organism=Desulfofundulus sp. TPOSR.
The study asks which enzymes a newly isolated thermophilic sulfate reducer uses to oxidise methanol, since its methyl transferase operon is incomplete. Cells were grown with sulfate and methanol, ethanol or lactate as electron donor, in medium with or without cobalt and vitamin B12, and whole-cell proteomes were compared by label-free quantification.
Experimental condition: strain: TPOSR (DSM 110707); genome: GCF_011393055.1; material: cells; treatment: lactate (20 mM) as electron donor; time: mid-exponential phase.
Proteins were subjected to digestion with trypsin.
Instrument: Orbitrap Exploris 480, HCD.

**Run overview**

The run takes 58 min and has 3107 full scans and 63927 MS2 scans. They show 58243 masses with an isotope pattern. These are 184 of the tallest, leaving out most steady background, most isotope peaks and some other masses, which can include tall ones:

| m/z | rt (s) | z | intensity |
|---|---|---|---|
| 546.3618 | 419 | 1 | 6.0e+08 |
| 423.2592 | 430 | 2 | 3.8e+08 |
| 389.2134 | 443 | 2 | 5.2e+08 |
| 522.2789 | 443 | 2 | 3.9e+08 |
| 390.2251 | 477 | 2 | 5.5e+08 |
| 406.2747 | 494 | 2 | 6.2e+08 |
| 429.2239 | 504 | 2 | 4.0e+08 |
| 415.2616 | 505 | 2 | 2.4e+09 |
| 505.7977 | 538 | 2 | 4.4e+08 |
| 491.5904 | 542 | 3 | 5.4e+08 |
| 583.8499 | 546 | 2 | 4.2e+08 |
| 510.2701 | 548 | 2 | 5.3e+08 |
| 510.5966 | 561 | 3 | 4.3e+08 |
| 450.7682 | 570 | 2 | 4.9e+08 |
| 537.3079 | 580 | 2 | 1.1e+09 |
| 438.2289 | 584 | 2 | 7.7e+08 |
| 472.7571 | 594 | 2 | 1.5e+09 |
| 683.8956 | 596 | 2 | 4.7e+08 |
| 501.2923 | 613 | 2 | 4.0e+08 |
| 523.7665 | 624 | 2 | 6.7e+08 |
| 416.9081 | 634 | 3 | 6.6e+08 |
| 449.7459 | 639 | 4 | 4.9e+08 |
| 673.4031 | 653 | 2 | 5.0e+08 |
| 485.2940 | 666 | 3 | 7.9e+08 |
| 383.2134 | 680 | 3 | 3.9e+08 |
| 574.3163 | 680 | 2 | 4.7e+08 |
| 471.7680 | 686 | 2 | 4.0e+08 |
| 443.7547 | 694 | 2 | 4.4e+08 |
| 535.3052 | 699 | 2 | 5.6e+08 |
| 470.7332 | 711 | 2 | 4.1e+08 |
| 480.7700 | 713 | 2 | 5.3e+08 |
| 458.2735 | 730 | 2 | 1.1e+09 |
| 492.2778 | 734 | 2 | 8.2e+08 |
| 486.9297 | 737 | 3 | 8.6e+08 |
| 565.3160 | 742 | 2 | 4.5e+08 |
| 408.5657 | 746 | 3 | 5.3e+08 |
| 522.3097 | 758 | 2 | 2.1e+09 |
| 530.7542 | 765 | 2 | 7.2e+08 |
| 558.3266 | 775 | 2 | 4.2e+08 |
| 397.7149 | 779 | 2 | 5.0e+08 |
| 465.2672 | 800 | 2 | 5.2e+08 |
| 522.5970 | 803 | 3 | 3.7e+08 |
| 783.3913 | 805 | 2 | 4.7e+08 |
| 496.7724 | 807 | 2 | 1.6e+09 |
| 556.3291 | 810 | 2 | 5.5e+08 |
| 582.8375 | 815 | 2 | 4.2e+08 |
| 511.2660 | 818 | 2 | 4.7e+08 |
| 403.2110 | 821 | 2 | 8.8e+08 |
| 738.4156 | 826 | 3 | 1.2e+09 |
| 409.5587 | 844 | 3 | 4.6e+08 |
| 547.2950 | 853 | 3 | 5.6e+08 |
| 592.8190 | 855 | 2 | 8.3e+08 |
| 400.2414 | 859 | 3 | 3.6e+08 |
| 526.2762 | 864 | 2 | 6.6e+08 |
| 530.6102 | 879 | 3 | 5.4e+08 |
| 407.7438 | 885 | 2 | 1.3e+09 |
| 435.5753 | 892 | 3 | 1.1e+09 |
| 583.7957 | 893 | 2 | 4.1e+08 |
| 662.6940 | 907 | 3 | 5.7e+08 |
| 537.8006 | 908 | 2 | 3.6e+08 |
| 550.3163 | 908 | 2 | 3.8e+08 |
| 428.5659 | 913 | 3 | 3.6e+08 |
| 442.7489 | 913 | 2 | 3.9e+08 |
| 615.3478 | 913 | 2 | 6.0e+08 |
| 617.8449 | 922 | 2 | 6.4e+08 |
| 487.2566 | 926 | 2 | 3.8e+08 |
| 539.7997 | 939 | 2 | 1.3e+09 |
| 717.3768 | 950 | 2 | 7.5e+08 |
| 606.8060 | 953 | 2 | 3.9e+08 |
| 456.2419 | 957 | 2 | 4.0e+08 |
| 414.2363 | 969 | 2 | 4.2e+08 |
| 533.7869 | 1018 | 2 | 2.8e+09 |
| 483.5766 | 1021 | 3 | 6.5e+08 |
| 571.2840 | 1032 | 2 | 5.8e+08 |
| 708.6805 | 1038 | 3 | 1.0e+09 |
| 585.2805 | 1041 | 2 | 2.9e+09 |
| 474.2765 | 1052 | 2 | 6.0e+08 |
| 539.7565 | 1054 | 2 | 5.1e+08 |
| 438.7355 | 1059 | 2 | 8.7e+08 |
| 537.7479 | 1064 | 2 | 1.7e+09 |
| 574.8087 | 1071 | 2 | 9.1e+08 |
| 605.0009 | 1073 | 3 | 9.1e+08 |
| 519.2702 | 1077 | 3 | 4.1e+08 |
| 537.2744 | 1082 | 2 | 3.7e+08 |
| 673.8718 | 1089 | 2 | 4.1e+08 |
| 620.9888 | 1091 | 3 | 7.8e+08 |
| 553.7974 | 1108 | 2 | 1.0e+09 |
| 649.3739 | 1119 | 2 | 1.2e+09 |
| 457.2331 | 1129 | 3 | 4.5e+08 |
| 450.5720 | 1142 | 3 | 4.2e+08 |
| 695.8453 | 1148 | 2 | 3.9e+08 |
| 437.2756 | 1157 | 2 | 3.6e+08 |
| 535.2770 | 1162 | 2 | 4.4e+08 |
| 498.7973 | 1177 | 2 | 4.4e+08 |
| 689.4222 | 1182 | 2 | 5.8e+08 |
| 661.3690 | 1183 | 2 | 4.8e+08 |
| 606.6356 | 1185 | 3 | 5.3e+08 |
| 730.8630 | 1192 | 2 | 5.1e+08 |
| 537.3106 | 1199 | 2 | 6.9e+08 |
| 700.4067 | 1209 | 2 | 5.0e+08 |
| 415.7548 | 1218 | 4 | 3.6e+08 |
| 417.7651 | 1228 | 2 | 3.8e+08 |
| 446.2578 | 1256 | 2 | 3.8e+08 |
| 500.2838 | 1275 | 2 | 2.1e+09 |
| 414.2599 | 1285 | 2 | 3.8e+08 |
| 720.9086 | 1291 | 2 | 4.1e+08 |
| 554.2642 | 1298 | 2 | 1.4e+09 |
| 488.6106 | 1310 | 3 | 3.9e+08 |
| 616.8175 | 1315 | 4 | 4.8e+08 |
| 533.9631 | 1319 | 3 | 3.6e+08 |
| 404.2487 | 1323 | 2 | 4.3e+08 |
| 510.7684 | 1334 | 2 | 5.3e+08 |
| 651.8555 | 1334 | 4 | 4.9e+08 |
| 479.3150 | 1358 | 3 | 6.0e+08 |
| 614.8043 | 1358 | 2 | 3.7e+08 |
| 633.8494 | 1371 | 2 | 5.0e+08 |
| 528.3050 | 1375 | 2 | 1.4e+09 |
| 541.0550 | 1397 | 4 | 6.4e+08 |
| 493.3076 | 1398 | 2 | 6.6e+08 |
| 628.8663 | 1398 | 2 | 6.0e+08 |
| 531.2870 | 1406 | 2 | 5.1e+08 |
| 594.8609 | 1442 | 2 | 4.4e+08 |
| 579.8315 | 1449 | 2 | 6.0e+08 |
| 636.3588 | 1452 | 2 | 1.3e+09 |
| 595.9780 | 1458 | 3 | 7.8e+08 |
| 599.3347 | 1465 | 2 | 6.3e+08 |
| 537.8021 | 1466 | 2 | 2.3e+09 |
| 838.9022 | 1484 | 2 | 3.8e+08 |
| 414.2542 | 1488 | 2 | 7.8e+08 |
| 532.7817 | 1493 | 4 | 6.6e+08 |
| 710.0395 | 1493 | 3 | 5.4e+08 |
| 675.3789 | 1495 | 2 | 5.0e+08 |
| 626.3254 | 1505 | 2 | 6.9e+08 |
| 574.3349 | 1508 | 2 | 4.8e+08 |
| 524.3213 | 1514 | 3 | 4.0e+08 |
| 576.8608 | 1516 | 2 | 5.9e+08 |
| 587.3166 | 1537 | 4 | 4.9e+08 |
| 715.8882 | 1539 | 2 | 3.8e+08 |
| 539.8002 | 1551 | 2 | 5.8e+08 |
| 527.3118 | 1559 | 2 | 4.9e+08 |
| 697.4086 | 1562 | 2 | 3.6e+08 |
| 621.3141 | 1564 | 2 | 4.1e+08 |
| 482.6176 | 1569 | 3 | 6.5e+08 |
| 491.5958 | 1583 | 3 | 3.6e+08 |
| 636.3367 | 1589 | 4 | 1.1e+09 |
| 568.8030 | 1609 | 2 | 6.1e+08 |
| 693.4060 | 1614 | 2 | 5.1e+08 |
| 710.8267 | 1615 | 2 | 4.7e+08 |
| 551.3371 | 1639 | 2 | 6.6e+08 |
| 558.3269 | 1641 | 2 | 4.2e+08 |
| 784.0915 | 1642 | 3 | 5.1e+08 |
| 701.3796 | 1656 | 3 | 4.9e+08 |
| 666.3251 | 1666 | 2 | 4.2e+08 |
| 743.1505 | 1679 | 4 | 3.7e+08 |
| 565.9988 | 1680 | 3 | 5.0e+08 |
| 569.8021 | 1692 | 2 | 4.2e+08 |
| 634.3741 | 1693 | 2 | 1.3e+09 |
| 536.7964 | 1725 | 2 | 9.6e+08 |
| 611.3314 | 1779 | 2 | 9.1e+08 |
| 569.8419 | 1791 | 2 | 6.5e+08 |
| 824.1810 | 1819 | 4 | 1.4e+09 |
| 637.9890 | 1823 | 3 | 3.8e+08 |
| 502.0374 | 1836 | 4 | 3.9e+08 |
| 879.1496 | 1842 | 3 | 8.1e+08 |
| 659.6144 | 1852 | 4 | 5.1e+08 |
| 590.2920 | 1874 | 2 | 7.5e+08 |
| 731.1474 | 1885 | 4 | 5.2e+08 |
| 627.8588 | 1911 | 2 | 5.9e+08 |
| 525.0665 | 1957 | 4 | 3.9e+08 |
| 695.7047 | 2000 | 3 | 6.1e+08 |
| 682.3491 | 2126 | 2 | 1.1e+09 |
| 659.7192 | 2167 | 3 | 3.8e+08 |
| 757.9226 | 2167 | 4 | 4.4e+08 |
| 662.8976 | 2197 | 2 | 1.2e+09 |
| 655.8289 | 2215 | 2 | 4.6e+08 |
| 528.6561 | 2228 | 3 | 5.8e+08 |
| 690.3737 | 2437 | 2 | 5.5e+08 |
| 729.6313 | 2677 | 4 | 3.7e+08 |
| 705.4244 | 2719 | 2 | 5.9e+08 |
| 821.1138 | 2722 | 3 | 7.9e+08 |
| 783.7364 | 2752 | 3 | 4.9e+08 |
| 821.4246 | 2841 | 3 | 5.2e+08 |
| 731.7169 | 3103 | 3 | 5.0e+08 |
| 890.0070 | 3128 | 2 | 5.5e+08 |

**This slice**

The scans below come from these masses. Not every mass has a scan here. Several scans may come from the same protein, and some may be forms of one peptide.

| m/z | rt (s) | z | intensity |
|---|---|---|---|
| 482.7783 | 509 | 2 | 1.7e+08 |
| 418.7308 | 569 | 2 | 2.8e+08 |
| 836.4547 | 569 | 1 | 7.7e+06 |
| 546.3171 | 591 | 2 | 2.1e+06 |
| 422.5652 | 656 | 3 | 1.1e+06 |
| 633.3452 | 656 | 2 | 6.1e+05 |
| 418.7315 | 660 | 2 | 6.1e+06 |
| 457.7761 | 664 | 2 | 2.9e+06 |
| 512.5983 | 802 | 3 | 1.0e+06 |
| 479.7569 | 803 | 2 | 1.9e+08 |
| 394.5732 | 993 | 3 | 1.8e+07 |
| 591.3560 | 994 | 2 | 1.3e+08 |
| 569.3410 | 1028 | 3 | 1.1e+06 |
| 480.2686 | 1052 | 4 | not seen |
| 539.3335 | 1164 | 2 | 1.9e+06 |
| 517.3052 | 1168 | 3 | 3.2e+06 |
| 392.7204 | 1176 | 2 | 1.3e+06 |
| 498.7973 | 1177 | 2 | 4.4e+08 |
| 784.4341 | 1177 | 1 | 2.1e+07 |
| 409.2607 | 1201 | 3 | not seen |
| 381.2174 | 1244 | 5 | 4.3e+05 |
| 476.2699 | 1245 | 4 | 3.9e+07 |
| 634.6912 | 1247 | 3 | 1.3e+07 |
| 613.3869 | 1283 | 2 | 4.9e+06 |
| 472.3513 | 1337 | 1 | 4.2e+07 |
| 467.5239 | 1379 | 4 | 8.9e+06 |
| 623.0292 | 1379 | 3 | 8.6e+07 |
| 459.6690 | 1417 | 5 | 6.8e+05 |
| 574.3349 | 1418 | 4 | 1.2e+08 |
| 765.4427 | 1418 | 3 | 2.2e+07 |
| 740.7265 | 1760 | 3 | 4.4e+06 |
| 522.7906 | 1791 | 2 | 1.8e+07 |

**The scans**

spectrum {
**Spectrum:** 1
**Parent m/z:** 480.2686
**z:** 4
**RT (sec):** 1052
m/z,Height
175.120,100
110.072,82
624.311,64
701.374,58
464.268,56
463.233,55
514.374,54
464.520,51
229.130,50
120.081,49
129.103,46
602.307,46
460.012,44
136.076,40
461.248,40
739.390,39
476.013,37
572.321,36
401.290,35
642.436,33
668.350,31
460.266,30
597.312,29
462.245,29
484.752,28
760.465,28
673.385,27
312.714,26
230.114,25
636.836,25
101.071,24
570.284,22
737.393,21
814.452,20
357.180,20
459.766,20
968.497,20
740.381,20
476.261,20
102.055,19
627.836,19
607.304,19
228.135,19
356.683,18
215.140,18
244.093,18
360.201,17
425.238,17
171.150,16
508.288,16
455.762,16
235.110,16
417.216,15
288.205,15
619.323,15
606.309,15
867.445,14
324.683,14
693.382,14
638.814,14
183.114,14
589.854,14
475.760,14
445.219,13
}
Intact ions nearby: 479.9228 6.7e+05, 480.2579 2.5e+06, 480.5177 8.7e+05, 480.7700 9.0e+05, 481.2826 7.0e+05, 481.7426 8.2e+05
Proposed sequence: GREIM[Oxidation]HTQLGHQLLLR
Conf.: 0.30
Other candidates: GREIMH[Oxidation]TQLGHQLLLR (0.10); anything else (0.60)
From: Translation initiation factor IF-3 (infC, A0A1M6F777, Desulfofundulus thermosubterraneus), if the peptide is right
Peak identities for the first candidate: [(101.071, "immonium Q"), (102.055, "immonium E"), (110.072, "immonium H"), (175.120, "y1+"), (288.205, "y2+"), (401.290, "y3+"), (464.268, "precursor-CH4SO++++"), (464.520, "precursor-CH4SO++++ isotope"), (475.760, "precursor-H2O++++"), (476.013, "precursor-NH3++++"), (476.261, "precursor-NH3++++ isotope"), (514.374, "y4+"), (570.284, "b10++"), (589.854, "y10++"), (638.814, "b11++"), (642.436, "y5+")]

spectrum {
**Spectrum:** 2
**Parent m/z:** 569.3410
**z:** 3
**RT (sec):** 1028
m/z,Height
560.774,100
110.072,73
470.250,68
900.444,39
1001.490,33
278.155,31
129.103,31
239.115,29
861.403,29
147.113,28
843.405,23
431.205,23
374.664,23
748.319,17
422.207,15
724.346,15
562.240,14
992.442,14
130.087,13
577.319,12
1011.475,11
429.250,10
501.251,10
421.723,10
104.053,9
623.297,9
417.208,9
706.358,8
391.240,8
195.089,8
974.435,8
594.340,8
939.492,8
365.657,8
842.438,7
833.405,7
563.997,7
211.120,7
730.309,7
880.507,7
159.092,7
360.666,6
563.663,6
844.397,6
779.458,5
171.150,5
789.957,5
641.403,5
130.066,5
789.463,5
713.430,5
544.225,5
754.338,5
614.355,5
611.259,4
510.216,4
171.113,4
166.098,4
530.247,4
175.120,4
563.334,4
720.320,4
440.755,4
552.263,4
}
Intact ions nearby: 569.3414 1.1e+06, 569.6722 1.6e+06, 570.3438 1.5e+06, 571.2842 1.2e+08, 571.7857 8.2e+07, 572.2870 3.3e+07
Proposed sequence: KGDTVLVLTGKYAGKR
Conf.: 0.90
From: Large ribosomal subunit protein uL24 (rplX, A0A1M6G8N8, Desulfofundulus thermosubterraneus)
Peak identities: [(175.120, "y1+"), (440.755, "y8++"), (563.334, "precursor-H2O+++"), (563.663, "precursor-NH3+++"), (563.997, "precursor-NH3+++ isotope"), (577.319, "y5-NH3+"), (594.340, "y5+"), (614.355, "b6+"), (713.430, "b7+"), (779.458, "y7+"), (789.463, "y15++"), (880.507, "y8+")]

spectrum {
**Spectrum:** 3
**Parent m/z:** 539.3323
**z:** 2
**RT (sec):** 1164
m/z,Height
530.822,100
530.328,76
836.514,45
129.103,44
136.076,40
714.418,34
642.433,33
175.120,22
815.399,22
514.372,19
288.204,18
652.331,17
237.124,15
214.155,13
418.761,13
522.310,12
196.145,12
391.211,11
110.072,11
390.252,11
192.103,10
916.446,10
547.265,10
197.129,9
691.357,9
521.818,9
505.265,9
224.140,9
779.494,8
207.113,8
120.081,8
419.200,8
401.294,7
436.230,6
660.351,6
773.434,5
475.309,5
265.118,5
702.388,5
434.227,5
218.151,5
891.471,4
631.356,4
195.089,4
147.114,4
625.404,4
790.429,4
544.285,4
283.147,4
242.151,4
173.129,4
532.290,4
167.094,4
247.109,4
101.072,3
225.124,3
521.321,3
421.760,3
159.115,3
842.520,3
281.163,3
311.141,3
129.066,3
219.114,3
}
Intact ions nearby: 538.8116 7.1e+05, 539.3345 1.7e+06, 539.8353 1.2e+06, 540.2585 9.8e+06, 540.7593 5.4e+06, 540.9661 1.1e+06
Proposed sequence: QLGHQLLLR
Conf.: 0.99
From: Translation initiation factor IF-3 (infC, A0A1M6F777, Desulfofundulus thermosubterraneus)
Peak identities: [(101.072, "a1+"), (110.072, "immonium H"), (167.094, "int. GH-CO"), (175.120, "y1+"), (195.089, "int. GH"), (214.155, "a2+"), (224.140, "b2-H2O+"), (225.124, "b2-NH3+"), (242.151, "b2+"), (281.163, "b3-H2O+"), (288.204, "y2+"), (390.252, "y6++"), (401.294, "y3+"), (418.761, "y7++"), (419.200, "b4-NH3+"), (436.230, "b4+"), (475.309, "y8++"), (514.372, "y4+"), (530.328, "precursor-H2O++"), (530.822, "precursor-NH3++"), (547.265, "b5-NH3+"), (625.404, "y5-NH3+"), (642.433, "y5+"), (660.351, "b6-NH3+"), (773.434, "b7-NH3+"), (779.494, "y6+"), (836.514, "y7+")]

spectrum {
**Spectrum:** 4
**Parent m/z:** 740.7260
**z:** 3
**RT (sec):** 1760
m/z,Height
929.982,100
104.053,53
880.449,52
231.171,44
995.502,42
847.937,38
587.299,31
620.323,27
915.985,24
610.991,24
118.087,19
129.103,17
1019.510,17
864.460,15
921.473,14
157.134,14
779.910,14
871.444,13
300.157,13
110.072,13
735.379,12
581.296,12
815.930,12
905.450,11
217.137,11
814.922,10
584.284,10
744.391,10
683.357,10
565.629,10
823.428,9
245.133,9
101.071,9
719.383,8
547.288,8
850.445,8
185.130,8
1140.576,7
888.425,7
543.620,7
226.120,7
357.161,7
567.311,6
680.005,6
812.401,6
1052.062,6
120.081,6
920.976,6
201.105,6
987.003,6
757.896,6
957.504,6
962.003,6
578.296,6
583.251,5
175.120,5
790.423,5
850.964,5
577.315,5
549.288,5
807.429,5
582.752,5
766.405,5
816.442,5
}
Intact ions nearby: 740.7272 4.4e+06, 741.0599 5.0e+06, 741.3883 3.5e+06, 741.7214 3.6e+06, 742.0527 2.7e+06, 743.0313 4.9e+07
Proposed sequence: MPQGGIVEKEAPIHASNVMLV
Conf.: 0.99
From: Large ribosomal subunit protein uL24 (rplX, A0A1M6G8N8, Desulfofundulus thermosubterraneus)
Peak identities: [(101.071, "immonium Q"), (104.053, "immonium M"), (110.072, "immonium H"), (118.087, "y1+"), (201.105, "a2+"), (217.137, "int. ML-CO"), (226.120, "int. PQ"), (231.171, "y2+"), (245.133, "int. ML"), (357.161, "b3+"), (567.311, "y11-H2O++"), (584.284, "b6+"), (683.357, "b7+"), (735.379, "b14-H2O++"), (744.391, "b14++"), (779.910, "b15++"), (812.401, "b8+"), (823.428, "b16++"), (871.444, "b17-H2O++"), (880.449, "b17++"), (920.976, "b18-H2O++"), (921.473, "b18-NH3++"), (929.982, "b18++"), (995.502, "b19++"), (1140.576, "b11+")]

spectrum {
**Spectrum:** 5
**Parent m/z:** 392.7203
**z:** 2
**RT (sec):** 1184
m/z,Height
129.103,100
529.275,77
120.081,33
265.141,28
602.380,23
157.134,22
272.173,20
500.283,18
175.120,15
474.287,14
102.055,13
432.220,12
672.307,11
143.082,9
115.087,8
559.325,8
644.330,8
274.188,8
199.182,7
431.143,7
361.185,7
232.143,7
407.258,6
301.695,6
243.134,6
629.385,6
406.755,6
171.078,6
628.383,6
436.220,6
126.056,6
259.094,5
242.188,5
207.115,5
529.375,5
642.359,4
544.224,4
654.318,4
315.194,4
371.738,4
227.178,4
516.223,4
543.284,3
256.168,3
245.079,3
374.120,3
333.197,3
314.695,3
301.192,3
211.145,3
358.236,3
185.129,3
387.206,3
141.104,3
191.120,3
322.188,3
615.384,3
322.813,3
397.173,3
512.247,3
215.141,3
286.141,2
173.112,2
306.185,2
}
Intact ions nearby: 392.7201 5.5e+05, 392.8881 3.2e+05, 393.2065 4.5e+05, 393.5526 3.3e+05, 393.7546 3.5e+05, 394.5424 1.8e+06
Proposed sequence: AALPAEGR
Conf.: 0.99
From: Large ribosomal subunit protein uL24 (rplX, A0A1M6G8N8, Desulfofundulus thermosubterraneus)
Peak identities: [(102.055, "immonium E"), (115.087, "a2+"), (143.082, "b2+"), (175.120, "y1+"), (232.143, "y2+"), (256.168, "b3+"), (265.141, "y5++"), (361.185, "y3+"), (432.220, "y4+"), (512.247, "y5-NH3+"), (529.275, "y5+"), (642.359, "y6+")]

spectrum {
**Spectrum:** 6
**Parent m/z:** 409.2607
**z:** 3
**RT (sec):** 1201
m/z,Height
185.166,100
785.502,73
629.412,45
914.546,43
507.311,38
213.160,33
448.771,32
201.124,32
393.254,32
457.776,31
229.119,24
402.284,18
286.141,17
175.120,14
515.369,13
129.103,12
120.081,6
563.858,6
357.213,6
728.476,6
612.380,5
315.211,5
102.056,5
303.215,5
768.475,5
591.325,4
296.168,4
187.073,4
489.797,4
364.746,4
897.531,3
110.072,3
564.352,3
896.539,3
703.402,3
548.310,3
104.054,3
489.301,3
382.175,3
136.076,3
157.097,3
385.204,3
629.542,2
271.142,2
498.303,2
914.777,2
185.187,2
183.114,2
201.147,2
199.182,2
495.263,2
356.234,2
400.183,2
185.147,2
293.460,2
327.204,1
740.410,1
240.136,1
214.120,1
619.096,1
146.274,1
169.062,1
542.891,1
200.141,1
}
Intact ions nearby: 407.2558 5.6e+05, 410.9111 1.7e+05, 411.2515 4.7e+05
Proposed sequence: VIVEGVNIVKR
Conf.: 0.99
From: Large ribosomal subunit protein uL24 (rplX, A0A1M6G8N8, Desulfofundulus thermosubterraneus)
Peak identities: [(102.056, "immonium E"), (129.103, "int. GV-CO"), (157.097, "int. GV"), (169.062, "int. EG-H2O"), (175.120, "y1+"), (185.166, "a2+"), (187.073, "int. EG"), (201.124, "int. VE-CO"), (213.160, "b2+"), (214.120, "int. VN"), (229.119, "int. VE"), (271.142, "int. GVN"), (286.141, "int. VEG"), (303.215, "y2+"), (315.211, "y5++"), (327.204, "int. VNI"), (356.234, "y6-NH3++"), (364.746, "y6++"), (393.254, "y7++"), (400.183, "int. EGVN"), (402.284, "y3+"), (448.771, "y8-H2O++"), (457.776, "y8++"), (498.303, "y9-H2O++"), (507.311, "y9++"), (515.369, "y4+"), (563.858, "y10++"), (612.380, "y5-NH3+"), (629.412, "y5+"), (728.476, "y6+"), (768.475, "y7-NH3+"), (785.502, "y7+"), (896.539, "y8-H2O+"), (914.546, "y8+")]

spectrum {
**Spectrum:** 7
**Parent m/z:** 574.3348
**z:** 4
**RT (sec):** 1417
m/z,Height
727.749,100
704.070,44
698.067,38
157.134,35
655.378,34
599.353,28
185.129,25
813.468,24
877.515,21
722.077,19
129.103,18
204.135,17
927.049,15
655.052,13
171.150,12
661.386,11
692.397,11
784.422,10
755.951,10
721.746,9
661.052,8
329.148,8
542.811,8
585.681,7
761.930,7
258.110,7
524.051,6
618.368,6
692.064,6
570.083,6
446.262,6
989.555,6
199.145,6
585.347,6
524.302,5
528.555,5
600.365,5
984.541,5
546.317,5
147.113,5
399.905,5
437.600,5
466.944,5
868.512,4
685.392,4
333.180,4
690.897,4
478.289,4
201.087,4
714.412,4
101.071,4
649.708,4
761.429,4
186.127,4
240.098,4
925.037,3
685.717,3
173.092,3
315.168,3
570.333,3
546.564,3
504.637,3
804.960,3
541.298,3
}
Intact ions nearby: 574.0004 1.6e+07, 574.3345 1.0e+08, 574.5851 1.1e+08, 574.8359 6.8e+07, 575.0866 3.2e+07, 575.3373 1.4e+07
Proposed sequence: LAEQVKDLSIIERQPKLEGK
Conf.: 0.99
From: Translation initiation factor IF-3 (infC, A0A1M6F777, Desulfofundulus thermosubterraneus)
Peak identities: [(101.071, "immonium Q"), (129.103, "y1-H2O+"), (147.113, "y1+"), (157.134, "a2+"), (173.092, "int. AE-CO"), (185.129, "b2+"), (201.087, "int. AE"), (204.135, "y2+"), (240.098, "int. EQ-H2O"), (258.110, "int. EQ"), (315.168, "y3-H2O+"), (329.148, "int. AEQ"), (333.180, "y3+"), (399.905, "y10+++"), (437.600, "y11+++"), (446.262, "y4+"), (478.289, "y8++"), (541.298, "b5+"), (542.811, "y9++"), (570.083, "precursor-NH3++++"), (570.333, "precursor-NH3++++ isotope"), (585.347, "y15+++"), (585.681, "y15+++ isotope"), (599.353, "y10++"), (618.368, "y16+++"), (661.052, "y17+++"), (661.386, "y17+++ isotope"), (690.897, "y12-NH3++"), (704.070, "y18+++"), (727.749, "y19+++"), (755.951, "y13++"), (784.422, "b7+"), (804.960, "y14-NH3++"), (813.468, "y14++"), (868.512, "y15-H2O++"), (877.515, "y15++"), (925.037, "b16++"), (927.049, "y16++"), (984.541, "b9+")]

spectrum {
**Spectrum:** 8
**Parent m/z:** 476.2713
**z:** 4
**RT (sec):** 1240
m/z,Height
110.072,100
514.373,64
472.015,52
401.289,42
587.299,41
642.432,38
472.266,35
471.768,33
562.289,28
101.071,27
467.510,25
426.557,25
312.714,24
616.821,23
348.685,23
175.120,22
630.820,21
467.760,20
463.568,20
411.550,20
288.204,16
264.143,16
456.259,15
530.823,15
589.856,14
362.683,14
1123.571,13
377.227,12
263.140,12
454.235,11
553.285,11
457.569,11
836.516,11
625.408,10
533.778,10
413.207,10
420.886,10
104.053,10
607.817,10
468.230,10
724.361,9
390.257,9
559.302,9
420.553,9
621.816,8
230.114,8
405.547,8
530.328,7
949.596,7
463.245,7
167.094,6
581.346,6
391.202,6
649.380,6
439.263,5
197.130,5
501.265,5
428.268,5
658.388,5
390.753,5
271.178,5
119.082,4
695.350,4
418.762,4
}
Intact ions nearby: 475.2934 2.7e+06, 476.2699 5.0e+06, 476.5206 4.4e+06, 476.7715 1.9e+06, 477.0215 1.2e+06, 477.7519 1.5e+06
Relative to scan 3, the neutral mass is about 824.41 Da heavier. Recurring here: that scan's y1+, y2+, y3+, y4+, y5+, y7+ and y7++.
Proposed sequence: GREIMHTQLGHQLLLR
Conf.: 0.99
From: Translation initiation factor IF-3 (infC, A0A1M6F777, Desulfofundulus thermosubterraneus)
Peak identities: [(101.071, "immonium Q"), (104.053, "immonium M"), (110.072, "immonium H"), (175.120, "y1+"), (230.114, "int. TQ"), (271.178, "y2-NH3+"), (288.204, "y2+"), (362.683, "b6++"), (401.289, "y3+"), (413.207, "b7++"), (418.762, "y7++"), (420.886, "b11+++"), (439.263, "y11+++"), (456.259, "b4+"), (463.568, "b12+++"), (468.230, "b8-H2O++"), (471.768, "precursor-H2O++++"), (472.015, "precursor-NH3++++"), (472.266, "precursor-NH3++++ isotope"), (501.265, "b13+++"), (514.373, "y4+"), (530.823, "y9-NH3++"), (533.778, "b9++"), (553.285, "b10-H2O++"), (559.302, "a5+"), (562.289, "b10++"), (581.346, "y10-NH3++"), (587.299, "b5+"), (589.856, "y10++"), (621.816, "b11-H2O++"), (625.408, "y5-NH3+"), (630.820, "b11++"), (642.432, "y5+"), (649.380, "y11-H2O++"), (658.388, "y11++"), (724.361, "b6+"), (836.516, "y7+"), (949.596, "y8+"), (1123.571, "b10+")]

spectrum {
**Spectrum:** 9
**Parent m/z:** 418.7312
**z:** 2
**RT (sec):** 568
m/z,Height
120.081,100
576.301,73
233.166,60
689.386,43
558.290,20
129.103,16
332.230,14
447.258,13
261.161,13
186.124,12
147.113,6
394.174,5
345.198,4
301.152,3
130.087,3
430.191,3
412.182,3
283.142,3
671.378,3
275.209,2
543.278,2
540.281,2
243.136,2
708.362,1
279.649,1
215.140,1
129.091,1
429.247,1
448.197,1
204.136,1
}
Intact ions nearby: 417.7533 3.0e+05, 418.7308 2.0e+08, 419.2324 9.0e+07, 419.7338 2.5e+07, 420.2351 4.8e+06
Proposed sequence: FLEDGKK
Conf.: 0.99
From: Large ribosomal subunit protein uL24 (rplX, A0A1M6G8N8, Desulfofundulus thermosubterraneus)
Peak identities: [(120.081, "immonium F"), (129.103, "y1-H2O+"), (130.087, "y1-NH3+"), (147.113, "y1+"), (186.124, "int. GK"), (215.140, "int. LE-CO"), (233.166, "a2+"), (243.136, "int. LE"), (261.161, "b2+"), (275.209, "y2+"), (279.649, "y5-H2O++"), (301.152, "int. DGK"), (332.230, "y3+"), (345.198, "y6++"), (429.247, "y4-H2O+"), (430.191, "int. EDGK"), (447.258, "y4+"), (558.290, "y5-H2O+"), (576.301, "y5+"), (671.378, "y6-H2O+"), (689.386, "y6+")]

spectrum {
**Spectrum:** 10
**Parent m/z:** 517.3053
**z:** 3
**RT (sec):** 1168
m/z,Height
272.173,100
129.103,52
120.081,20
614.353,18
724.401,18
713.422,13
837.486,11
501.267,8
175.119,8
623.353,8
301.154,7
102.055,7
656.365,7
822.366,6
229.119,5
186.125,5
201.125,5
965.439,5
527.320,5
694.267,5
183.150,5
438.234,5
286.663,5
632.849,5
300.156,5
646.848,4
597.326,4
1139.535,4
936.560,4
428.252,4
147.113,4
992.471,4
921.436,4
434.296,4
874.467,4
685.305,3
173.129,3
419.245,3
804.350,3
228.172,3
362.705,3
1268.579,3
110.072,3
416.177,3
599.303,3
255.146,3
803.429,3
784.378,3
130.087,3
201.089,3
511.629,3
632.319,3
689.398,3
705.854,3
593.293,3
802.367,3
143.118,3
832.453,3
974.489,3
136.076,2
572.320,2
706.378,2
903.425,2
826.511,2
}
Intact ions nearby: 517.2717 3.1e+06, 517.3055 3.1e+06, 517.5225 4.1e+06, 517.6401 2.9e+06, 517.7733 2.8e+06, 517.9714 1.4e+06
Against scan 2, the neutral mass is about 156.11 Da lighter. Recurring here: scan 2's b6+ and b7+. Shifted by that mass, divided by the ion's charge: that scan's y5+ to 438.234 (y4+ here), y7+ to 623.353 (y6+ here), y8+ to 724.401 (y7+ here), y8++ to 362.705 (y7++ here).
Proposed sequence: KGDTVLVLTGKYAGK
Conf.: 0.99
From: Large ribosomal subunit protein uL24 (rplX, A0A1M6G8N8, Desulfofundulus thermosubterraneus)
Peak identities: [(129.103, "y1-H2O+"), (130.087, "y1-NH3+"), (136.076, "immonium Y"), (147.113, "y1+"), (186.125, "b2+"), (301.154, "b3+"), (362.705, "y7++"), (419.245, "y8++"), (438.234, "y4+"), (501.267, "b5+"), (511.629, "precursor-NH3+++"), (597.326, "b6-NH3+"), (614.353, "b6+"), (623.353, "y6+"), (713.422, "b7+"), (724.401, "y7+"), (826.511, "b8+"), (837.486, "y8+"), (936.560, "y9+")]
Likely also present: KVEAVEFAVKYDDGKDPR, charge 4, m/z 517.27; its peaks: y1+ 175.119, b2+ 228.172, y2+ 272.173, b4+ 428.252, b5+ 527.320, y5+ 572.320, b6+ 656.365, y7+ 802.367, b7+ 803.429, b8+ 874.467, y8+ 965.439

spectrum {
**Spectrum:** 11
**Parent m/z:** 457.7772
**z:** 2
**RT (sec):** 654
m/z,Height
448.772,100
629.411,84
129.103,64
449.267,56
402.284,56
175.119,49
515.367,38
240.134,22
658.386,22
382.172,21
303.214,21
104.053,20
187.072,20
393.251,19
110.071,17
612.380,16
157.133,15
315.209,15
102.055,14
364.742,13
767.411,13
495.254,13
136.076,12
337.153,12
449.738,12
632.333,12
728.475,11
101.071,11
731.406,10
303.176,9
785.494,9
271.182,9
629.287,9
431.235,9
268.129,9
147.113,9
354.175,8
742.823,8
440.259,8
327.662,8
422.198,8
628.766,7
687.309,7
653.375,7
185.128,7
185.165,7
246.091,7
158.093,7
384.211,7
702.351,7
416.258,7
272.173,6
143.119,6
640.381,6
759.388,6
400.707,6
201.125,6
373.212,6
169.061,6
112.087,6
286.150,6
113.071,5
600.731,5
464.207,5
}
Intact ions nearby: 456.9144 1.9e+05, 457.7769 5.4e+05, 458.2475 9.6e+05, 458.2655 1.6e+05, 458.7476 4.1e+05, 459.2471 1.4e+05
Relative to scan 6, the neutral mass is about 311.22 Da lighter. The peaks in common include that scan's y3+, y4+, y5+, y5++, y6+, y6++, y7+ and y7++.
Proposed sequence: EGVNIVKR
Conf.: 0.99
From: Large ribosomal subunit protein uL24 (rplX, A0A1M6G8N8, Desulfofundulus thermosubterraneus)
Peak identities: [(102.055, "a1+"), (112.087, "immonium R-NH3"), (158.093, "y1-NH3+"), (169.061, "b2-H2O+"), (175.119, "y1+"), (187.072, "b2+"), (268.129, "b3-H2O+"), (303.214, "y2+"), (315.209, "y5++"), (364.742, "y6++"), (382.172, "b4-H2O+"), (393.251, "y7++"), (402.284, "y3+"), (448.772, "precursor-H2O++"), (495.254, "b5-H2O+"), (515.367, "y4+"), (612.380, "y5-NH3+"), (629.411, "y5+"), (728.475, "y6+"), (785.494, "y7+")]

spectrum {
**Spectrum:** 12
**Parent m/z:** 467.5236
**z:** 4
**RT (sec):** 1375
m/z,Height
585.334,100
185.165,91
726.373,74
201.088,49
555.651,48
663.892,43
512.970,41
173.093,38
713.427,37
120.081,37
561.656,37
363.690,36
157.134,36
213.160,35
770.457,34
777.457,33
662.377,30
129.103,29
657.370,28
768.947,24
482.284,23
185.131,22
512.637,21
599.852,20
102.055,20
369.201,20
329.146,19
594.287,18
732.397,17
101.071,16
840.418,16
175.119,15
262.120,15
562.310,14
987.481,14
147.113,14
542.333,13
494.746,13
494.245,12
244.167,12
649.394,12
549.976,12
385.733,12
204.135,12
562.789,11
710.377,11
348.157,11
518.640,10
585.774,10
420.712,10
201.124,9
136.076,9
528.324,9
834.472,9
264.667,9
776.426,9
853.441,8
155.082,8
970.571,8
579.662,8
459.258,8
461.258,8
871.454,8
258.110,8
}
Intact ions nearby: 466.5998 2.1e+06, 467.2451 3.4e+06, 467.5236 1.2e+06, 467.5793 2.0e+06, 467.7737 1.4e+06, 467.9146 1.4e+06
Compared with scan 7, the neutral mass is about 427.24 Da lighter. The peaks in common include scan 7's b2+ and y1+. Moved by the same mass, divided by the ion's charge: that scan's y8++ to 264.667 (y4++ here), y10++ to 385.733 (y6++ here), y13++ to 542.333 (y9++ here), y14++ to 599.852 (y10++ here), y15++ to 663.892 (y11++ here).
Proposed sequence: LAEQVKDLSIIERQPK
Conf.: 0.99
From: Translation initiation factor IF-3 (infC, A0A1M6F777, Desulfofundulus thermosubterraneus)
Peak identities: [(101.071, "immonium Q"), (102.055, "immonium E"), (129.103, "y1-H2O+"), (147.113, "y1+"), (157.134, "a2+"), (185.131, "b2+"), (244.167, "y2+"), (264.667, "y4++"), (329.146, "int. AEQ"), (385.733, "y6++"), (518.640, "y13+++"), (528.324, "y4+"), (542.333, "y9++"), (561.656, "y14+++"), (585.334, "y15+++"), (599.852, "y10++"), (657.370, "y5+"), (663.892, "y11++"), (713.427, "y12++"), (768.947, "y13-NH3++"), (770.457, "y6+"), (777.457, "y13++"), (970.571, "y8+")]
Likely also present: VLAEFNPM[Oxidation]LGHR, charge 3, m/z 467.25; its peaks: y1+ 175.119, b2+ 213.160, y3+ 369.201, y4+ 482.284, y6+ 726.373, y7+ 840.418, y8+ 987.481

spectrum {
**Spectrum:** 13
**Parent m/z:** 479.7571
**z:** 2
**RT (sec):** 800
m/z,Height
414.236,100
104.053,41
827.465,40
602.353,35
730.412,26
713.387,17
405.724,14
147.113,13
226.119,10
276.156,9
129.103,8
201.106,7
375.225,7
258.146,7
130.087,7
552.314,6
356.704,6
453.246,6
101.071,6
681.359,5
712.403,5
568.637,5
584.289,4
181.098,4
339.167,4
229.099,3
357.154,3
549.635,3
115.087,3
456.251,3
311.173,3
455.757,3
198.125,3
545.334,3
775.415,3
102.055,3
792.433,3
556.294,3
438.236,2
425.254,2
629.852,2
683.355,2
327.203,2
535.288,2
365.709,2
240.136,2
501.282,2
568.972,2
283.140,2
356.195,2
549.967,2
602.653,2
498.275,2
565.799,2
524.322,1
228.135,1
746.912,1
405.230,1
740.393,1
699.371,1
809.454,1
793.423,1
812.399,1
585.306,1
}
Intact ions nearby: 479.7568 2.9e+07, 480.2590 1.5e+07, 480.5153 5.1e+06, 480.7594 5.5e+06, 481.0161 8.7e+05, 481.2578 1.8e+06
Against scan 4, the neutral mass is about 1261.66 Da lighter. Recurring here: scan 4's b6+, b7+ and b8+.
Proposed sequence: MPQGGIVEK
Conf.: 0.99
From: Large ribosomal subunit protein uL24 (rplX, A0A1M6G8N8, Desulfofundulus thermosubterraneus)
Peak identities: [(101.071, "immonium Q"), (102.055, "immonium E"), (104.053, "immonium M"), (129.103, "y1-H2O+"), (130.087, "y1-NH3+"), (147.113, "y1+"), (198.125, "int. PQ-CO"), (201.106, "a2+"), (226.119, "int. PQ"), (228.135, "int. GGI"), (229.099, "b2+"), (258.146, "y2-H2O+"), (276.156, "y2+"), (283.140, "int. PQG"), (327.203, "int. GGIV"), (356.195, "int. QGGI"), (356.704, "y7-H2O++"), (365.709, "y7++"), (375.225, "y3+"), (405.230, "y8-H2O++"), (405.724, "y8-NH3++"), (414.236, "y8++"), (453.246, "int. PQGGI"), (545.334, "y5+"), (552.314, "int. PQGGIV"), (556.294, "a6+"), (584.289, "b6+"), (602.353, "y6+"), (683.355, "b7+"), (712.403, "y7-H2O+"), (713.387, "y7-NH3+"), (730.412, "y7+"), (809.454, "y8-H2O+"), (812.399, "b8+"), (827.465, "y8+")]

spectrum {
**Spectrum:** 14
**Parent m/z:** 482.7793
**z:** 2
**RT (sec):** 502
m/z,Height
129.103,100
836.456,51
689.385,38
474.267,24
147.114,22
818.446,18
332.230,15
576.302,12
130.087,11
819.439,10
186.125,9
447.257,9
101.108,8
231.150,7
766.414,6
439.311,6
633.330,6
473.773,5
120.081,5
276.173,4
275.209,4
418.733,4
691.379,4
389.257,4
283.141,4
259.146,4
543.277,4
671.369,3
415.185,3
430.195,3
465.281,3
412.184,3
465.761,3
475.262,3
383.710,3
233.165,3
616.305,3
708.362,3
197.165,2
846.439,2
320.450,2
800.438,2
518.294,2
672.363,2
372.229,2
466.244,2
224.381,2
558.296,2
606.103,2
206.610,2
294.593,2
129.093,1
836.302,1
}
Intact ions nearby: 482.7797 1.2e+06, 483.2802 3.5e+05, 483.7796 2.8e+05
Compared with scan 9, the neutral mass is about 128.10 Da heavier. Recurring here: scan 9's y1+, y2+, y3+, y4+, y5+ and y6+. Shifted by that mass: scan 9's b2+ to 389.257 (b3+ here).
Proposed sequence: KFLEDGKK
Conf.: 0.99
From: Large ribosomal subunit protein uL24 (rplX, A0A1M6G8N8, Desulfofundulus thermosubterraneus)
Peak identities: [(101.108, "a1+"), (120.081, "immonium F"), (129.103, "y1-H2O+"), (130.087, "y1-NH3+"), (147.114, "y1+"), (186.125, "int. GK"), (259.146, "b2-NH3+"), (275.209, "y2+"), (276.173, "b2+"), (332.230, "y3+"), (372.229, "b3-NH3+"), (389.257, "b3+"), (415.185, "int. LEDG"), (418.733, "y7++"), (430.195, "int. EDGK"), (447.257, "y4+"), (473.773, "precursor-H2O++"), (474.267, "precursor-NH3++"), (518.294, "b4+"), (558.296, "y5-H2O+"), (576.302, "y5+"), (616.305, "b5-NH3+"), (633.330, "b5+"), (671.369, "y6-H2O+"), (672.363, "y6-NH3+"), (689.385, "y6+"), (800.438, "b7-H2O+"), (818.446, "b7+"), (819.439, "y7-NH3+"), (836.456, "y7+")]

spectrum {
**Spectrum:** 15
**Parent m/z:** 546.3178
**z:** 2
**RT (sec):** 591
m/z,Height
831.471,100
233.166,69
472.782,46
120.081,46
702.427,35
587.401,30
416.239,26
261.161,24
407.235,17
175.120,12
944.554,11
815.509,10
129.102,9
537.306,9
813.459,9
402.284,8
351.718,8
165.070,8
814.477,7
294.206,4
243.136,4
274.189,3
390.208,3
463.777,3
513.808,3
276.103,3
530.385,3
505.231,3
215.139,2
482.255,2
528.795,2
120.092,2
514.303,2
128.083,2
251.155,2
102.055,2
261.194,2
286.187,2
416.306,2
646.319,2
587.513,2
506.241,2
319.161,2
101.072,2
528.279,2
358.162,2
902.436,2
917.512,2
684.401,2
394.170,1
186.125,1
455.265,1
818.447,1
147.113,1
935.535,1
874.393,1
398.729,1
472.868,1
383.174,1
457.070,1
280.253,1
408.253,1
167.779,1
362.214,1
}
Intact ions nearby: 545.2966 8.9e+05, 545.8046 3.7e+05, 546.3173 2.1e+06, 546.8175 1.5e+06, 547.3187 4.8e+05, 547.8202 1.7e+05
Compared with scan 9, this peptide measures about 255.17 Da heavier. Recurring here: scan 9's b2+. Moved by the same mass: scan 9's y1+ to 402.284 (y3+ here), y2+ to 530.385 (y4+ here), y3+ to 587.401 (y5+ here), y4+ to 702.427 (y6+ here), y5+ to 831.471 (y7+ here).
Proposed sequence: FLEDGKKVR
Conf.: 0.99
From: Large ribosomal subunit protein uL24 (rplX, A0A1M6G8N8, Desulfofundulus thermosubterraneus)
Peak identities: [(102.055, "immonium E"), (120.081, "immonium F"), (175.120, "y1+"), (186.125, "int. GK"), (215.139, "int. LE-CO"), (233.166, "a2+"), (243.136, "int. LE"), (261.161, "b2+"), (274.189, "y2+"), (294.206, "y5++"), (351.718, "y6++"), (358.162, "int. LED"), (390.208, "b3+"), (402.284, "y3+"), (407.235, "y7-H2O++"), (416.239, "y7++"), (463.777, "y8-H2O++"), (472.782, "y8++"), (505.231, "b4+"), (530.385, "y4+"), (537.306, "precursor-H2O++"), (587.401, "y5+"), (702.427, "y6+"), (813.459, "y7-H2O+"), (818.447, "b7+"), (831.471, "y7+"), (917.512, "b8+"), (944.554, "y8+")]

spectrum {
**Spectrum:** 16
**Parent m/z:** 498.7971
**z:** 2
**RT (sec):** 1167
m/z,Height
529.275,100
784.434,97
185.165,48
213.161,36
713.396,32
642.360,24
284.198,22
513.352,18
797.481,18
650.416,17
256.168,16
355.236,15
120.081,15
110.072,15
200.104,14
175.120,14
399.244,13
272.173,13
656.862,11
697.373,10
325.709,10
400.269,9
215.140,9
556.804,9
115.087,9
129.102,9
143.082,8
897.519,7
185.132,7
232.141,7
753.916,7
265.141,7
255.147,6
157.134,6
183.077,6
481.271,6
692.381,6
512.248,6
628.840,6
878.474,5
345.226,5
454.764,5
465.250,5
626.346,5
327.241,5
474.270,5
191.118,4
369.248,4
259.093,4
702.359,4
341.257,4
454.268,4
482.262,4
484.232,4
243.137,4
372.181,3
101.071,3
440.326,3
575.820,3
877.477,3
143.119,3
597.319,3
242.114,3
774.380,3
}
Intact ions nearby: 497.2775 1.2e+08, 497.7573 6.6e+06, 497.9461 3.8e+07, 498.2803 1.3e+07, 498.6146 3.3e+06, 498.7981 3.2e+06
Relative to scan 5, this peptide measures about 212.15 Da heavier. The two peak together, so the shorter may have broken off the longer in the ion source. Recurring here: that scan's y1+, y2+, y5+, y5++ and y6+. Shifted by that mass: that scan's b2+ to 355.236 (b4+ here).
Proposed sequence: VLAALPAEGR
Conf.: 0.99
From: Large ribosomal subunit protein uL24 (rplX, A0A1M6G8N8, Desulfofundulus thermosubterraneus)
Peak identities: [(115.087, "int. AA-CO"), (143.082, "int. AA"), (175.120, "y1+"), (185.165, "a2+"), (213.161, "b2+"), (232.141, "y2+"), (256.168, "int. LAA"), (265.141, "y5++"), (284.198, "b3+"), (327.241, "a4+"), (355.236, "b4+"), (512.248, "y5-NH3+"), (529.275, "y5+"), (642.360, "y6+"), (713.396, "y7+"), (784.434, "y8+"), (897.519, "y9+")]

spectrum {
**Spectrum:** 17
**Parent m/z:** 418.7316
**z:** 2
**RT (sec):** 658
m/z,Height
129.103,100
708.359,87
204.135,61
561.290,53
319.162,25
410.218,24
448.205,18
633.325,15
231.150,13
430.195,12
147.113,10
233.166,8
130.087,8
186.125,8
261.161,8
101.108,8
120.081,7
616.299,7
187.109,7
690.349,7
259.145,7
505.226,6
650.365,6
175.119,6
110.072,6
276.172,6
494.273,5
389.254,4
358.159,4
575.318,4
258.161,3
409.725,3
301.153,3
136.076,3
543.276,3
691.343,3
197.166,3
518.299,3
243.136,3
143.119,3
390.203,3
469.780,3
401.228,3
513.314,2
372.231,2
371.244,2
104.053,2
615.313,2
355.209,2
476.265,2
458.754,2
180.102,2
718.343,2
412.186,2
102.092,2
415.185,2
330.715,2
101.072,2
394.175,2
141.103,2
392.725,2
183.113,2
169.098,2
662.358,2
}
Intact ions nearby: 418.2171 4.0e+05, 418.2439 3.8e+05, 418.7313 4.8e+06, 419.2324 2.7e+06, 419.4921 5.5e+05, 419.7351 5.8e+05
Against scan 14, the neutral mass is about 128.10 Da lighter. Shared peaks include that scan's b2+, b3+, b4+, b5+ and y1+. Moved by the same mass: that scan's b7+ to 690.349 (b6+ here), y3+ to 204.135 (y2+ here), y4+ to 319.162 (y3+ here), y5+ to 448.205 (y4+ here), y6+ to 561.290 (y5+ here).
Proposed sequence: KFLEDGK
Conf.: 0.99
From: Large ribosomal subunit protein uL24 (rplX, A0A1M6G8N8, Desulfofundulus thermosubterraneus)
Peak identities: [(101.108, "a1+"), (120.081, "immonium F"), (129.103, "y1-H2O+"), (130.087, "y1-NH3+"), (147.113, "y1+"), (186.125, "y2-H2O+"), (187.109, "y2-NH3+"), (204.135, "y2+"), (233.166, "int. FL-CO"), (243.136, "int. LE"), (258.161, "b2-H2O+"), (259.145, "b2-NH3+"), (261.161, "int. FL"), (276.172, "b2+"), (301.153, "y3-H2O+"), (319.162, "y3+"), (358.159, "int. LED"), (371.244, "b3-H2O+"), (372.231, "b3-NH3+"), (389.254, "b3+"), (390.203, "int. FLE"), (409.725, "precursor-H2O++"), (410.218, "precursor-NH3++"), (415.185, "int. LEDG"), (430.195, "y4-H2O+"), (448.205, "y4+"), (518.299, "b4+"), (543.276, "y5-H2O+"), (561.290, "y5+"), (615.313, "b5-H2O+"), (616.299, "b5-NH3+"), (633.325, "b5+"), (662.358, "a6+"), (690.349, "b6+"), (708.359, "y6+")]

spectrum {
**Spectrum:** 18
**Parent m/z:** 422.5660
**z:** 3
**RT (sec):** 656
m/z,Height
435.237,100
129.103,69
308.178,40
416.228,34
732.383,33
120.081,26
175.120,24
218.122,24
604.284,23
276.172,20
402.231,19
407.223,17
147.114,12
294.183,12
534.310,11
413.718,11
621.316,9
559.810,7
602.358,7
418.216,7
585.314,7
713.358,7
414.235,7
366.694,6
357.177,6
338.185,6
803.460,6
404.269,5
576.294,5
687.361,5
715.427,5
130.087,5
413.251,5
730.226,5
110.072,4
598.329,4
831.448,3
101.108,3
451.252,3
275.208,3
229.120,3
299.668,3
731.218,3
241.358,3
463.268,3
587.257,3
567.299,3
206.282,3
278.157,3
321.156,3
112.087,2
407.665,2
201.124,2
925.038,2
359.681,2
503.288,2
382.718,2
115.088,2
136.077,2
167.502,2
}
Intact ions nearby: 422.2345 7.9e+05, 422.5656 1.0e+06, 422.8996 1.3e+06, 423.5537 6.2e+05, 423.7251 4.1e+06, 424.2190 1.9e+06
Proposed sequence: FNRGEKVPYR
Conf.: 0.99
From: Uncharacterized protein (SAMN02745219_00138, A0A1M6AGE7, Desulfofundulus thermosubterraneus)
Peak identities: [(101.108, "immonium K"), (112.087, "immonium R-NH3"), (120.081, "immonium F"), (136.077, "immonium Y"), (175.120, "y1+"), (218.122, "y3++"), (229.120, "b4-H2O++"), (321.156, "y2-NH3+"), (338.185, "y2+"), (366.694, "b6++"), (407.223, "b7-H2O++"), (414.235, "int. GEKV"), (416.228, "b7++"), (418.216, "b3+"), (435.237, "y3+"), (534.310, "y4+"), (559.810, "y9++"), (576.294, "a5+"), (587.257, "b5-NH3+"), (604.284, "b5+"), (732.383, "b6+"), (803.460, "a7+"), (831.448, "b7+")]

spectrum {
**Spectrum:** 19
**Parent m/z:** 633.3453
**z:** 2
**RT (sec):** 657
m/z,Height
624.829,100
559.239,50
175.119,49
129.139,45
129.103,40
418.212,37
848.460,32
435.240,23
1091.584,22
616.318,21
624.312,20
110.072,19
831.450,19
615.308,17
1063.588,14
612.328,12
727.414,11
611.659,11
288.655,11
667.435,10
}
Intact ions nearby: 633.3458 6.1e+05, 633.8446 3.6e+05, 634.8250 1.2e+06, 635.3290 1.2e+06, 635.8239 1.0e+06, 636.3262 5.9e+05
The same neutral mass as scan 18, in a different charge state and at about the same time. Shared peaks include scan 18's b3+, b7+, y1+ and y3+.
Proposed sequence: FNRGEKVPYR
Conf.: 0.90
From: Uncharacterized protein (SAMN02745219_00138, A0A1M6AGE7, Desulfofundulus thermosubterraneus)
Peak identities: [(175.119, "y1+"), (418.212, "b3+"), (435.240, "y3+"), (624.829, "precursor-NH3++"), (831.450, "b7+"), (848.460, "y7+"), (1091.584, "b9+")]

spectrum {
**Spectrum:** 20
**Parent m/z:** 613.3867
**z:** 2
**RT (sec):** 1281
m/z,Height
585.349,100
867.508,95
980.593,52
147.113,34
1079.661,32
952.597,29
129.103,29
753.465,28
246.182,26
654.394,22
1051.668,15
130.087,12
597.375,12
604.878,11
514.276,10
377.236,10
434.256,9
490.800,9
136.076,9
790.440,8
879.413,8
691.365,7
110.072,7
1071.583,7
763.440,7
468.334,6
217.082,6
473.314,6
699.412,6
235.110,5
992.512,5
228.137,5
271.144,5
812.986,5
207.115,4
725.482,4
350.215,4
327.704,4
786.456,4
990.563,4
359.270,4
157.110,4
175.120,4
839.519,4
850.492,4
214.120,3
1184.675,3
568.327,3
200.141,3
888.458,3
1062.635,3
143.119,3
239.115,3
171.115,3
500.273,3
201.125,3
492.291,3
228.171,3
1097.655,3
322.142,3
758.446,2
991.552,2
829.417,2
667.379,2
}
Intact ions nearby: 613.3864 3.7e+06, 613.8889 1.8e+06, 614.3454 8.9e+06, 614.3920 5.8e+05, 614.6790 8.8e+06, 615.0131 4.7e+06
Proposed sequence: RVIVEGVNIVK
Conf.: 0.99
From: Large ribosomal subunit protein uL24 (rplX, A0A1M6G8N8, Desulfofundulus thermosubterraneus)
Peak identities: [(129.103, "y1-H2O+"), (130.087, "y1-NH3+"), (147.113, "y1+"), (200.141, "int. NI-CO"), (214.120, "int. VN"), (228.137, "int. NI"), (228.171, "y2-H2O+"), (246.182, "y2+"), (271.144, "int. GVN"), (327.704, "b6++"), (359.270, "y3+"), (377.236, "b7++"), (434.256, "b8++"), (468.334, "b4+"), (473.314, "y4+"), (490.800, "b9++"), (597.375, "b5+"), (604.878, "precursor-NH3++"), (654.394, "b6+"), (753.465, "b7+"), (758.446, "y7+"), (839.519, "a8+"), (867.508, "b8+"), (952.597, "a9+"), (980.593, "b9+"), (1051.668, "a10+"), (1062.635, "b10-NH3+"), (1079.661, "b10+")]

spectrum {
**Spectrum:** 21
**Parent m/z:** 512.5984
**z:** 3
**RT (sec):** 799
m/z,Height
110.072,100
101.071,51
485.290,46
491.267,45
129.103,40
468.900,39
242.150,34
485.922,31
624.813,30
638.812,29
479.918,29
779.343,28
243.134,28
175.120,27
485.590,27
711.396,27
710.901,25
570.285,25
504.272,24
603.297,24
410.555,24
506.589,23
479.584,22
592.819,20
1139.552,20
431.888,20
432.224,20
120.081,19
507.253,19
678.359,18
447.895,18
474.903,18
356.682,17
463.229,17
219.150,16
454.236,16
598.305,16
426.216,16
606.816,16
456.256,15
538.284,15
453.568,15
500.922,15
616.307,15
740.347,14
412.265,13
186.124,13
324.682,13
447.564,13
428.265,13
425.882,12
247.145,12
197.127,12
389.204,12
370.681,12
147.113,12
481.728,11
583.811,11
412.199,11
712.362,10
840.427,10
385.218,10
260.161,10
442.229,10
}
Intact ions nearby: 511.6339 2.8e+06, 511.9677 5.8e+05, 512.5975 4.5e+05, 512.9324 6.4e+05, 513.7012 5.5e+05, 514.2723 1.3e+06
Proposed sequence: GREIM[Oxidation]HTQLGHQL
Conf.: 0.95
From: Translation initiation factor IF-3 (infC, A0A1M6F777, Desulfofundulus thermosubterraneus)
Peak identities: [(101.071, "immonium Q"), (110.072, "immonium H"), (242.150, "y2-H2O+"), (243.134, "y2-NH3+"), (260.161, "y2+"), (370.681, "b6++"), (412.199, "b7-H2O++"), (454.236, "y4+"), (456.256, "b4+"), (491.267, "precursor-CH4SO+++"), (506.589, "precursor-H2O+++"), (570.285, "b10++"), (603.297, "b5+"), (638.812, "b11++"), (678.359, "y6-NH3+"), (740.347, "b6+"), (1139.552, "b10+")]

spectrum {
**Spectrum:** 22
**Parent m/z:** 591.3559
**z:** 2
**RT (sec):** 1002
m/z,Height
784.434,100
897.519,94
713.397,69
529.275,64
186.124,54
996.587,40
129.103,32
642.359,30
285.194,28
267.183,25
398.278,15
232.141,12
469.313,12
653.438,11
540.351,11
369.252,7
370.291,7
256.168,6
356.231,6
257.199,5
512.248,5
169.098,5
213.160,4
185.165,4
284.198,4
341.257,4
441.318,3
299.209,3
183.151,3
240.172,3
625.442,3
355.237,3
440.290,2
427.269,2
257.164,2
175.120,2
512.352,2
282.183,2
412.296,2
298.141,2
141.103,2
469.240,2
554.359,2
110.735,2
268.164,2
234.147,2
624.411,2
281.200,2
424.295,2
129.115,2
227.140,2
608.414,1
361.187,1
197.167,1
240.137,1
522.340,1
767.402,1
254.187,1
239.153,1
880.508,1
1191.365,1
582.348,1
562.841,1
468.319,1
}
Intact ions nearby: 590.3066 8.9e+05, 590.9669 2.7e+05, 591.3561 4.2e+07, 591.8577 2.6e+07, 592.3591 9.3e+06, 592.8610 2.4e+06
Relative to scan 16, the neutral mass is about 185.12 Da heavier. Recurring here: scan 16's y1+, y2+, y5+, y6+, y7+, y8+ and y9+. Shifted by that mass: scan 16's b2+ to 398.278 (b4+ here), b3+ to 469.313 (b5+ here), b4+ to 540.351 (b6+ here).
Proposed sequence: GKVLAALPAEGR
Conf.: 0.99
From: Large ribosomal subunit protein uL24 (rplX, A0A1M6G8N8, Desulfofundulus thermosubterraneus)
Peak identities: [(129.115, "immonium R"), (169.098, "b2-NH3+"), (175.120, "y1+"), (185.165, "int. VL-CO"), (186.124, "b2+"), (213.160, "int. VL"), (232.141, "y2+"), (256.168, "int. LAA"), (257.199, "a3+"), (267.183, "b3-H2O+"), (268.164, "b3-NH3+"), (282.183, "int. ALP"), (284.198, "int. VLA"), (285.194, "b3+"), (298.141, "int. PAE"), (341.257, "int. KVL"), (355.237, "int. VLAA"), (361.187, "y3+"), (369.252, "int. LAAL"), (398.278, "b4+"), (412.296, "int. KVLA"), (441.318, "a5+"), (469.313, "b5+"), (512.248, "y5-NH3+"), (522.340, "b6-H2O+"), (529.275, "y5+"), (540.351, "b6+"), (562.841, "y11++"), (582.348, "precursor-H2O++"), (625.442, "a7+"), (642.359, "y6+"), (653.438, "b7+"), (713.397, "y7+"), (767.402, "y8-NH3+"), (784.434, "y8+"), (897.519, "y9+"), (996.587, "y10+")]

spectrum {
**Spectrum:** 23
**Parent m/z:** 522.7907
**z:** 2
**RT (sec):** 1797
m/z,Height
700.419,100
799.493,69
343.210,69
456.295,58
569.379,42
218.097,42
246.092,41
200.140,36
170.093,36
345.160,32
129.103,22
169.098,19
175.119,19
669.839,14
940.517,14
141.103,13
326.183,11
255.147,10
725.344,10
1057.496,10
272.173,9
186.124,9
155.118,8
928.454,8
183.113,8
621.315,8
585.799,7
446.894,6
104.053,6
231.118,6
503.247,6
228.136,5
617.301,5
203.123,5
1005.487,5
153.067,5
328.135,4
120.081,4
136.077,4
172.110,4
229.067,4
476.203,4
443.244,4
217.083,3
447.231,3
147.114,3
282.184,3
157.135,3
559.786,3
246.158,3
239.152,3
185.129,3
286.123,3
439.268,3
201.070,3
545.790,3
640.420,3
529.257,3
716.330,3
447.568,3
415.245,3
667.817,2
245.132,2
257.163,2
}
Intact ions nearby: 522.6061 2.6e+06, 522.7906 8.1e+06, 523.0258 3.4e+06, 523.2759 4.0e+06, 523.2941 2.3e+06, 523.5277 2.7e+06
Proposed sequence: NMVMILAPR
Conf.: 0.99
From: Translation initiation factor IF-3 (infC, A0A1M6F777, Desulfofundulus thermosubterraneus)
Peak identities: [(104.053, "immonium M"), (141.103, "int. AP-CO"), (157.135, "int. LA-CO"), (169.098, "int. AP"), (175.119, "y1+"), (185.129, "int. LA"), (203.123, "int. MV-CO"), (218.097, "a2+"), (229.067, "b2-NH3+"), (231.118, "int. MV"), (245.132, "int. MI"), (246.092, "b2+"), (255.147, "y2-NH3+"), (272.173, "y2+"), (282.184, "int. LAP"), (326.183, "y3-NH3+"), (328.135, "b3-NH3+"), (343.210, "y3+"), (345.160, "b3+"), (439.268, "y4-NH3+"), (456.295, "y4+"), (476.203, "b4+"), (569.379, "y5+"), (700.419, "y6+"), (799.493, "y7+")]

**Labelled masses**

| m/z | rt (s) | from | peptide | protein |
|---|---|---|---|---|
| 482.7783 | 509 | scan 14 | KFLEDGKK | rplX |
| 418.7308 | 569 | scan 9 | FLEDGKK | rplX |
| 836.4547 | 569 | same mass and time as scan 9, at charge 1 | FLEDGKK | rplX |
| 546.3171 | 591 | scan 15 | FLEDGKKVR | rplX |
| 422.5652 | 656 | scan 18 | FNRGEKVPYR | Uncharacterized protein (A0A1M6AGE7) |
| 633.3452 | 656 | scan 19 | FNRGEKVPYR | Uncharacterized protein (A0A1M6AGE7) |
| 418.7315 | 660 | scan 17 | KFLEDGK | rplX |
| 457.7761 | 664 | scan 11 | EGVNIVKR | rplX |
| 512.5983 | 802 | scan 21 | GREIM[Oxidation]HTQLGHQL | infC |
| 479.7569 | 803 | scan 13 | MPQGGIVEK | rplX |
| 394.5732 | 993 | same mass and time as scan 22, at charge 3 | GKVLAALPAEGR | rplX |
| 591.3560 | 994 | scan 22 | GKVLAALPAEGR | rplX |
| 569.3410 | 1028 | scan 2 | KGDTVLVLTGKYAGKR | rplX |
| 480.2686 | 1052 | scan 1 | GREIM[Oxidation]HTQLGHQLLLR (only a guess) | infC, if the peptide is right |
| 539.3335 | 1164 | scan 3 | QLGHQLLLR | infC |
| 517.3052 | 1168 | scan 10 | KGDTVLVLTGKYAGK | rplX |
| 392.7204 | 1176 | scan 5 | AALPAEGR | rplX |
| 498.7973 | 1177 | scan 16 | VLAALPAEGR | rplX |
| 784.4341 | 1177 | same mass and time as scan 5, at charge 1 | AALPAEGR | rplX |
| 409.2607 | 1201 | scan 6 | VIVEGVNIVKR | rplX |
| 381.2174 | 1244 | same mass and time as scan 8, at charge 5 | GREIMHTQLGHQLLLR | infC |
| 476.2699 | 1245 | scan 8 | GREIMHTQLGHQLLLR | infC |
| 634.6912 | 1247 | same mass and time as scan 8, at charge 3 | GREIMHTQLGHQLLLR | infC |
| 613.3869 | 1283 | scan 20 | RVIVEGVNIVK | rplX |
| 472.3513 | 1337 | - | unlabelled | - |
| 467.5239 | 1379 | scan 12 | LAEQVKDLSIIERQPK | infC |
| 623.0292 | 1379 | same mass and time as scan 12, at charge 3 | LAEQVKDLSIIERQPK | infC |
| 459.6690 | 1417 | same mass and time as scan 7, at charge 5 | LAEQVKDLSIIERQPKLEGK | infC |
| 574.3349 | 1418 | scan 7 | LAEQVKDLSIIERQPKLEGK | infC |
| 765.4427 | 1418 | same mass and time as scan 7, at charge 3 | LAEQVKDLSIIERQPKLEGK | infC |
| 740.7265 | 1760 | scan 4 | MPQGGIVEKEAPIHASNVMLV | rplX |
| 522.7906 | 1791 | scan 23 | NMVMILAPR | infC |

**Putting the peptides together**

- Scans 2, 4, 5, 6, 9, 10, 11, 13, 14, 15, 16, 17, 20 and 22: 14 peptides of Large ribosomal subunit protein uL24 (rplX, A0A1M6G8N8, Desulfofundulus thermosubterraneus). These scans cover residues 8-46, 54-74 and 87-96 of its 106 residues.
- Scans 3, 7, 8, 12, 21 and 23: 6 peptides of Translation initiation factor IF-3 (infC, A0A1M6F777, Desulfofundulus thermosubterraneus). These scans cover residues 138-182 of its 204 residues. Scan 1 may belong here too.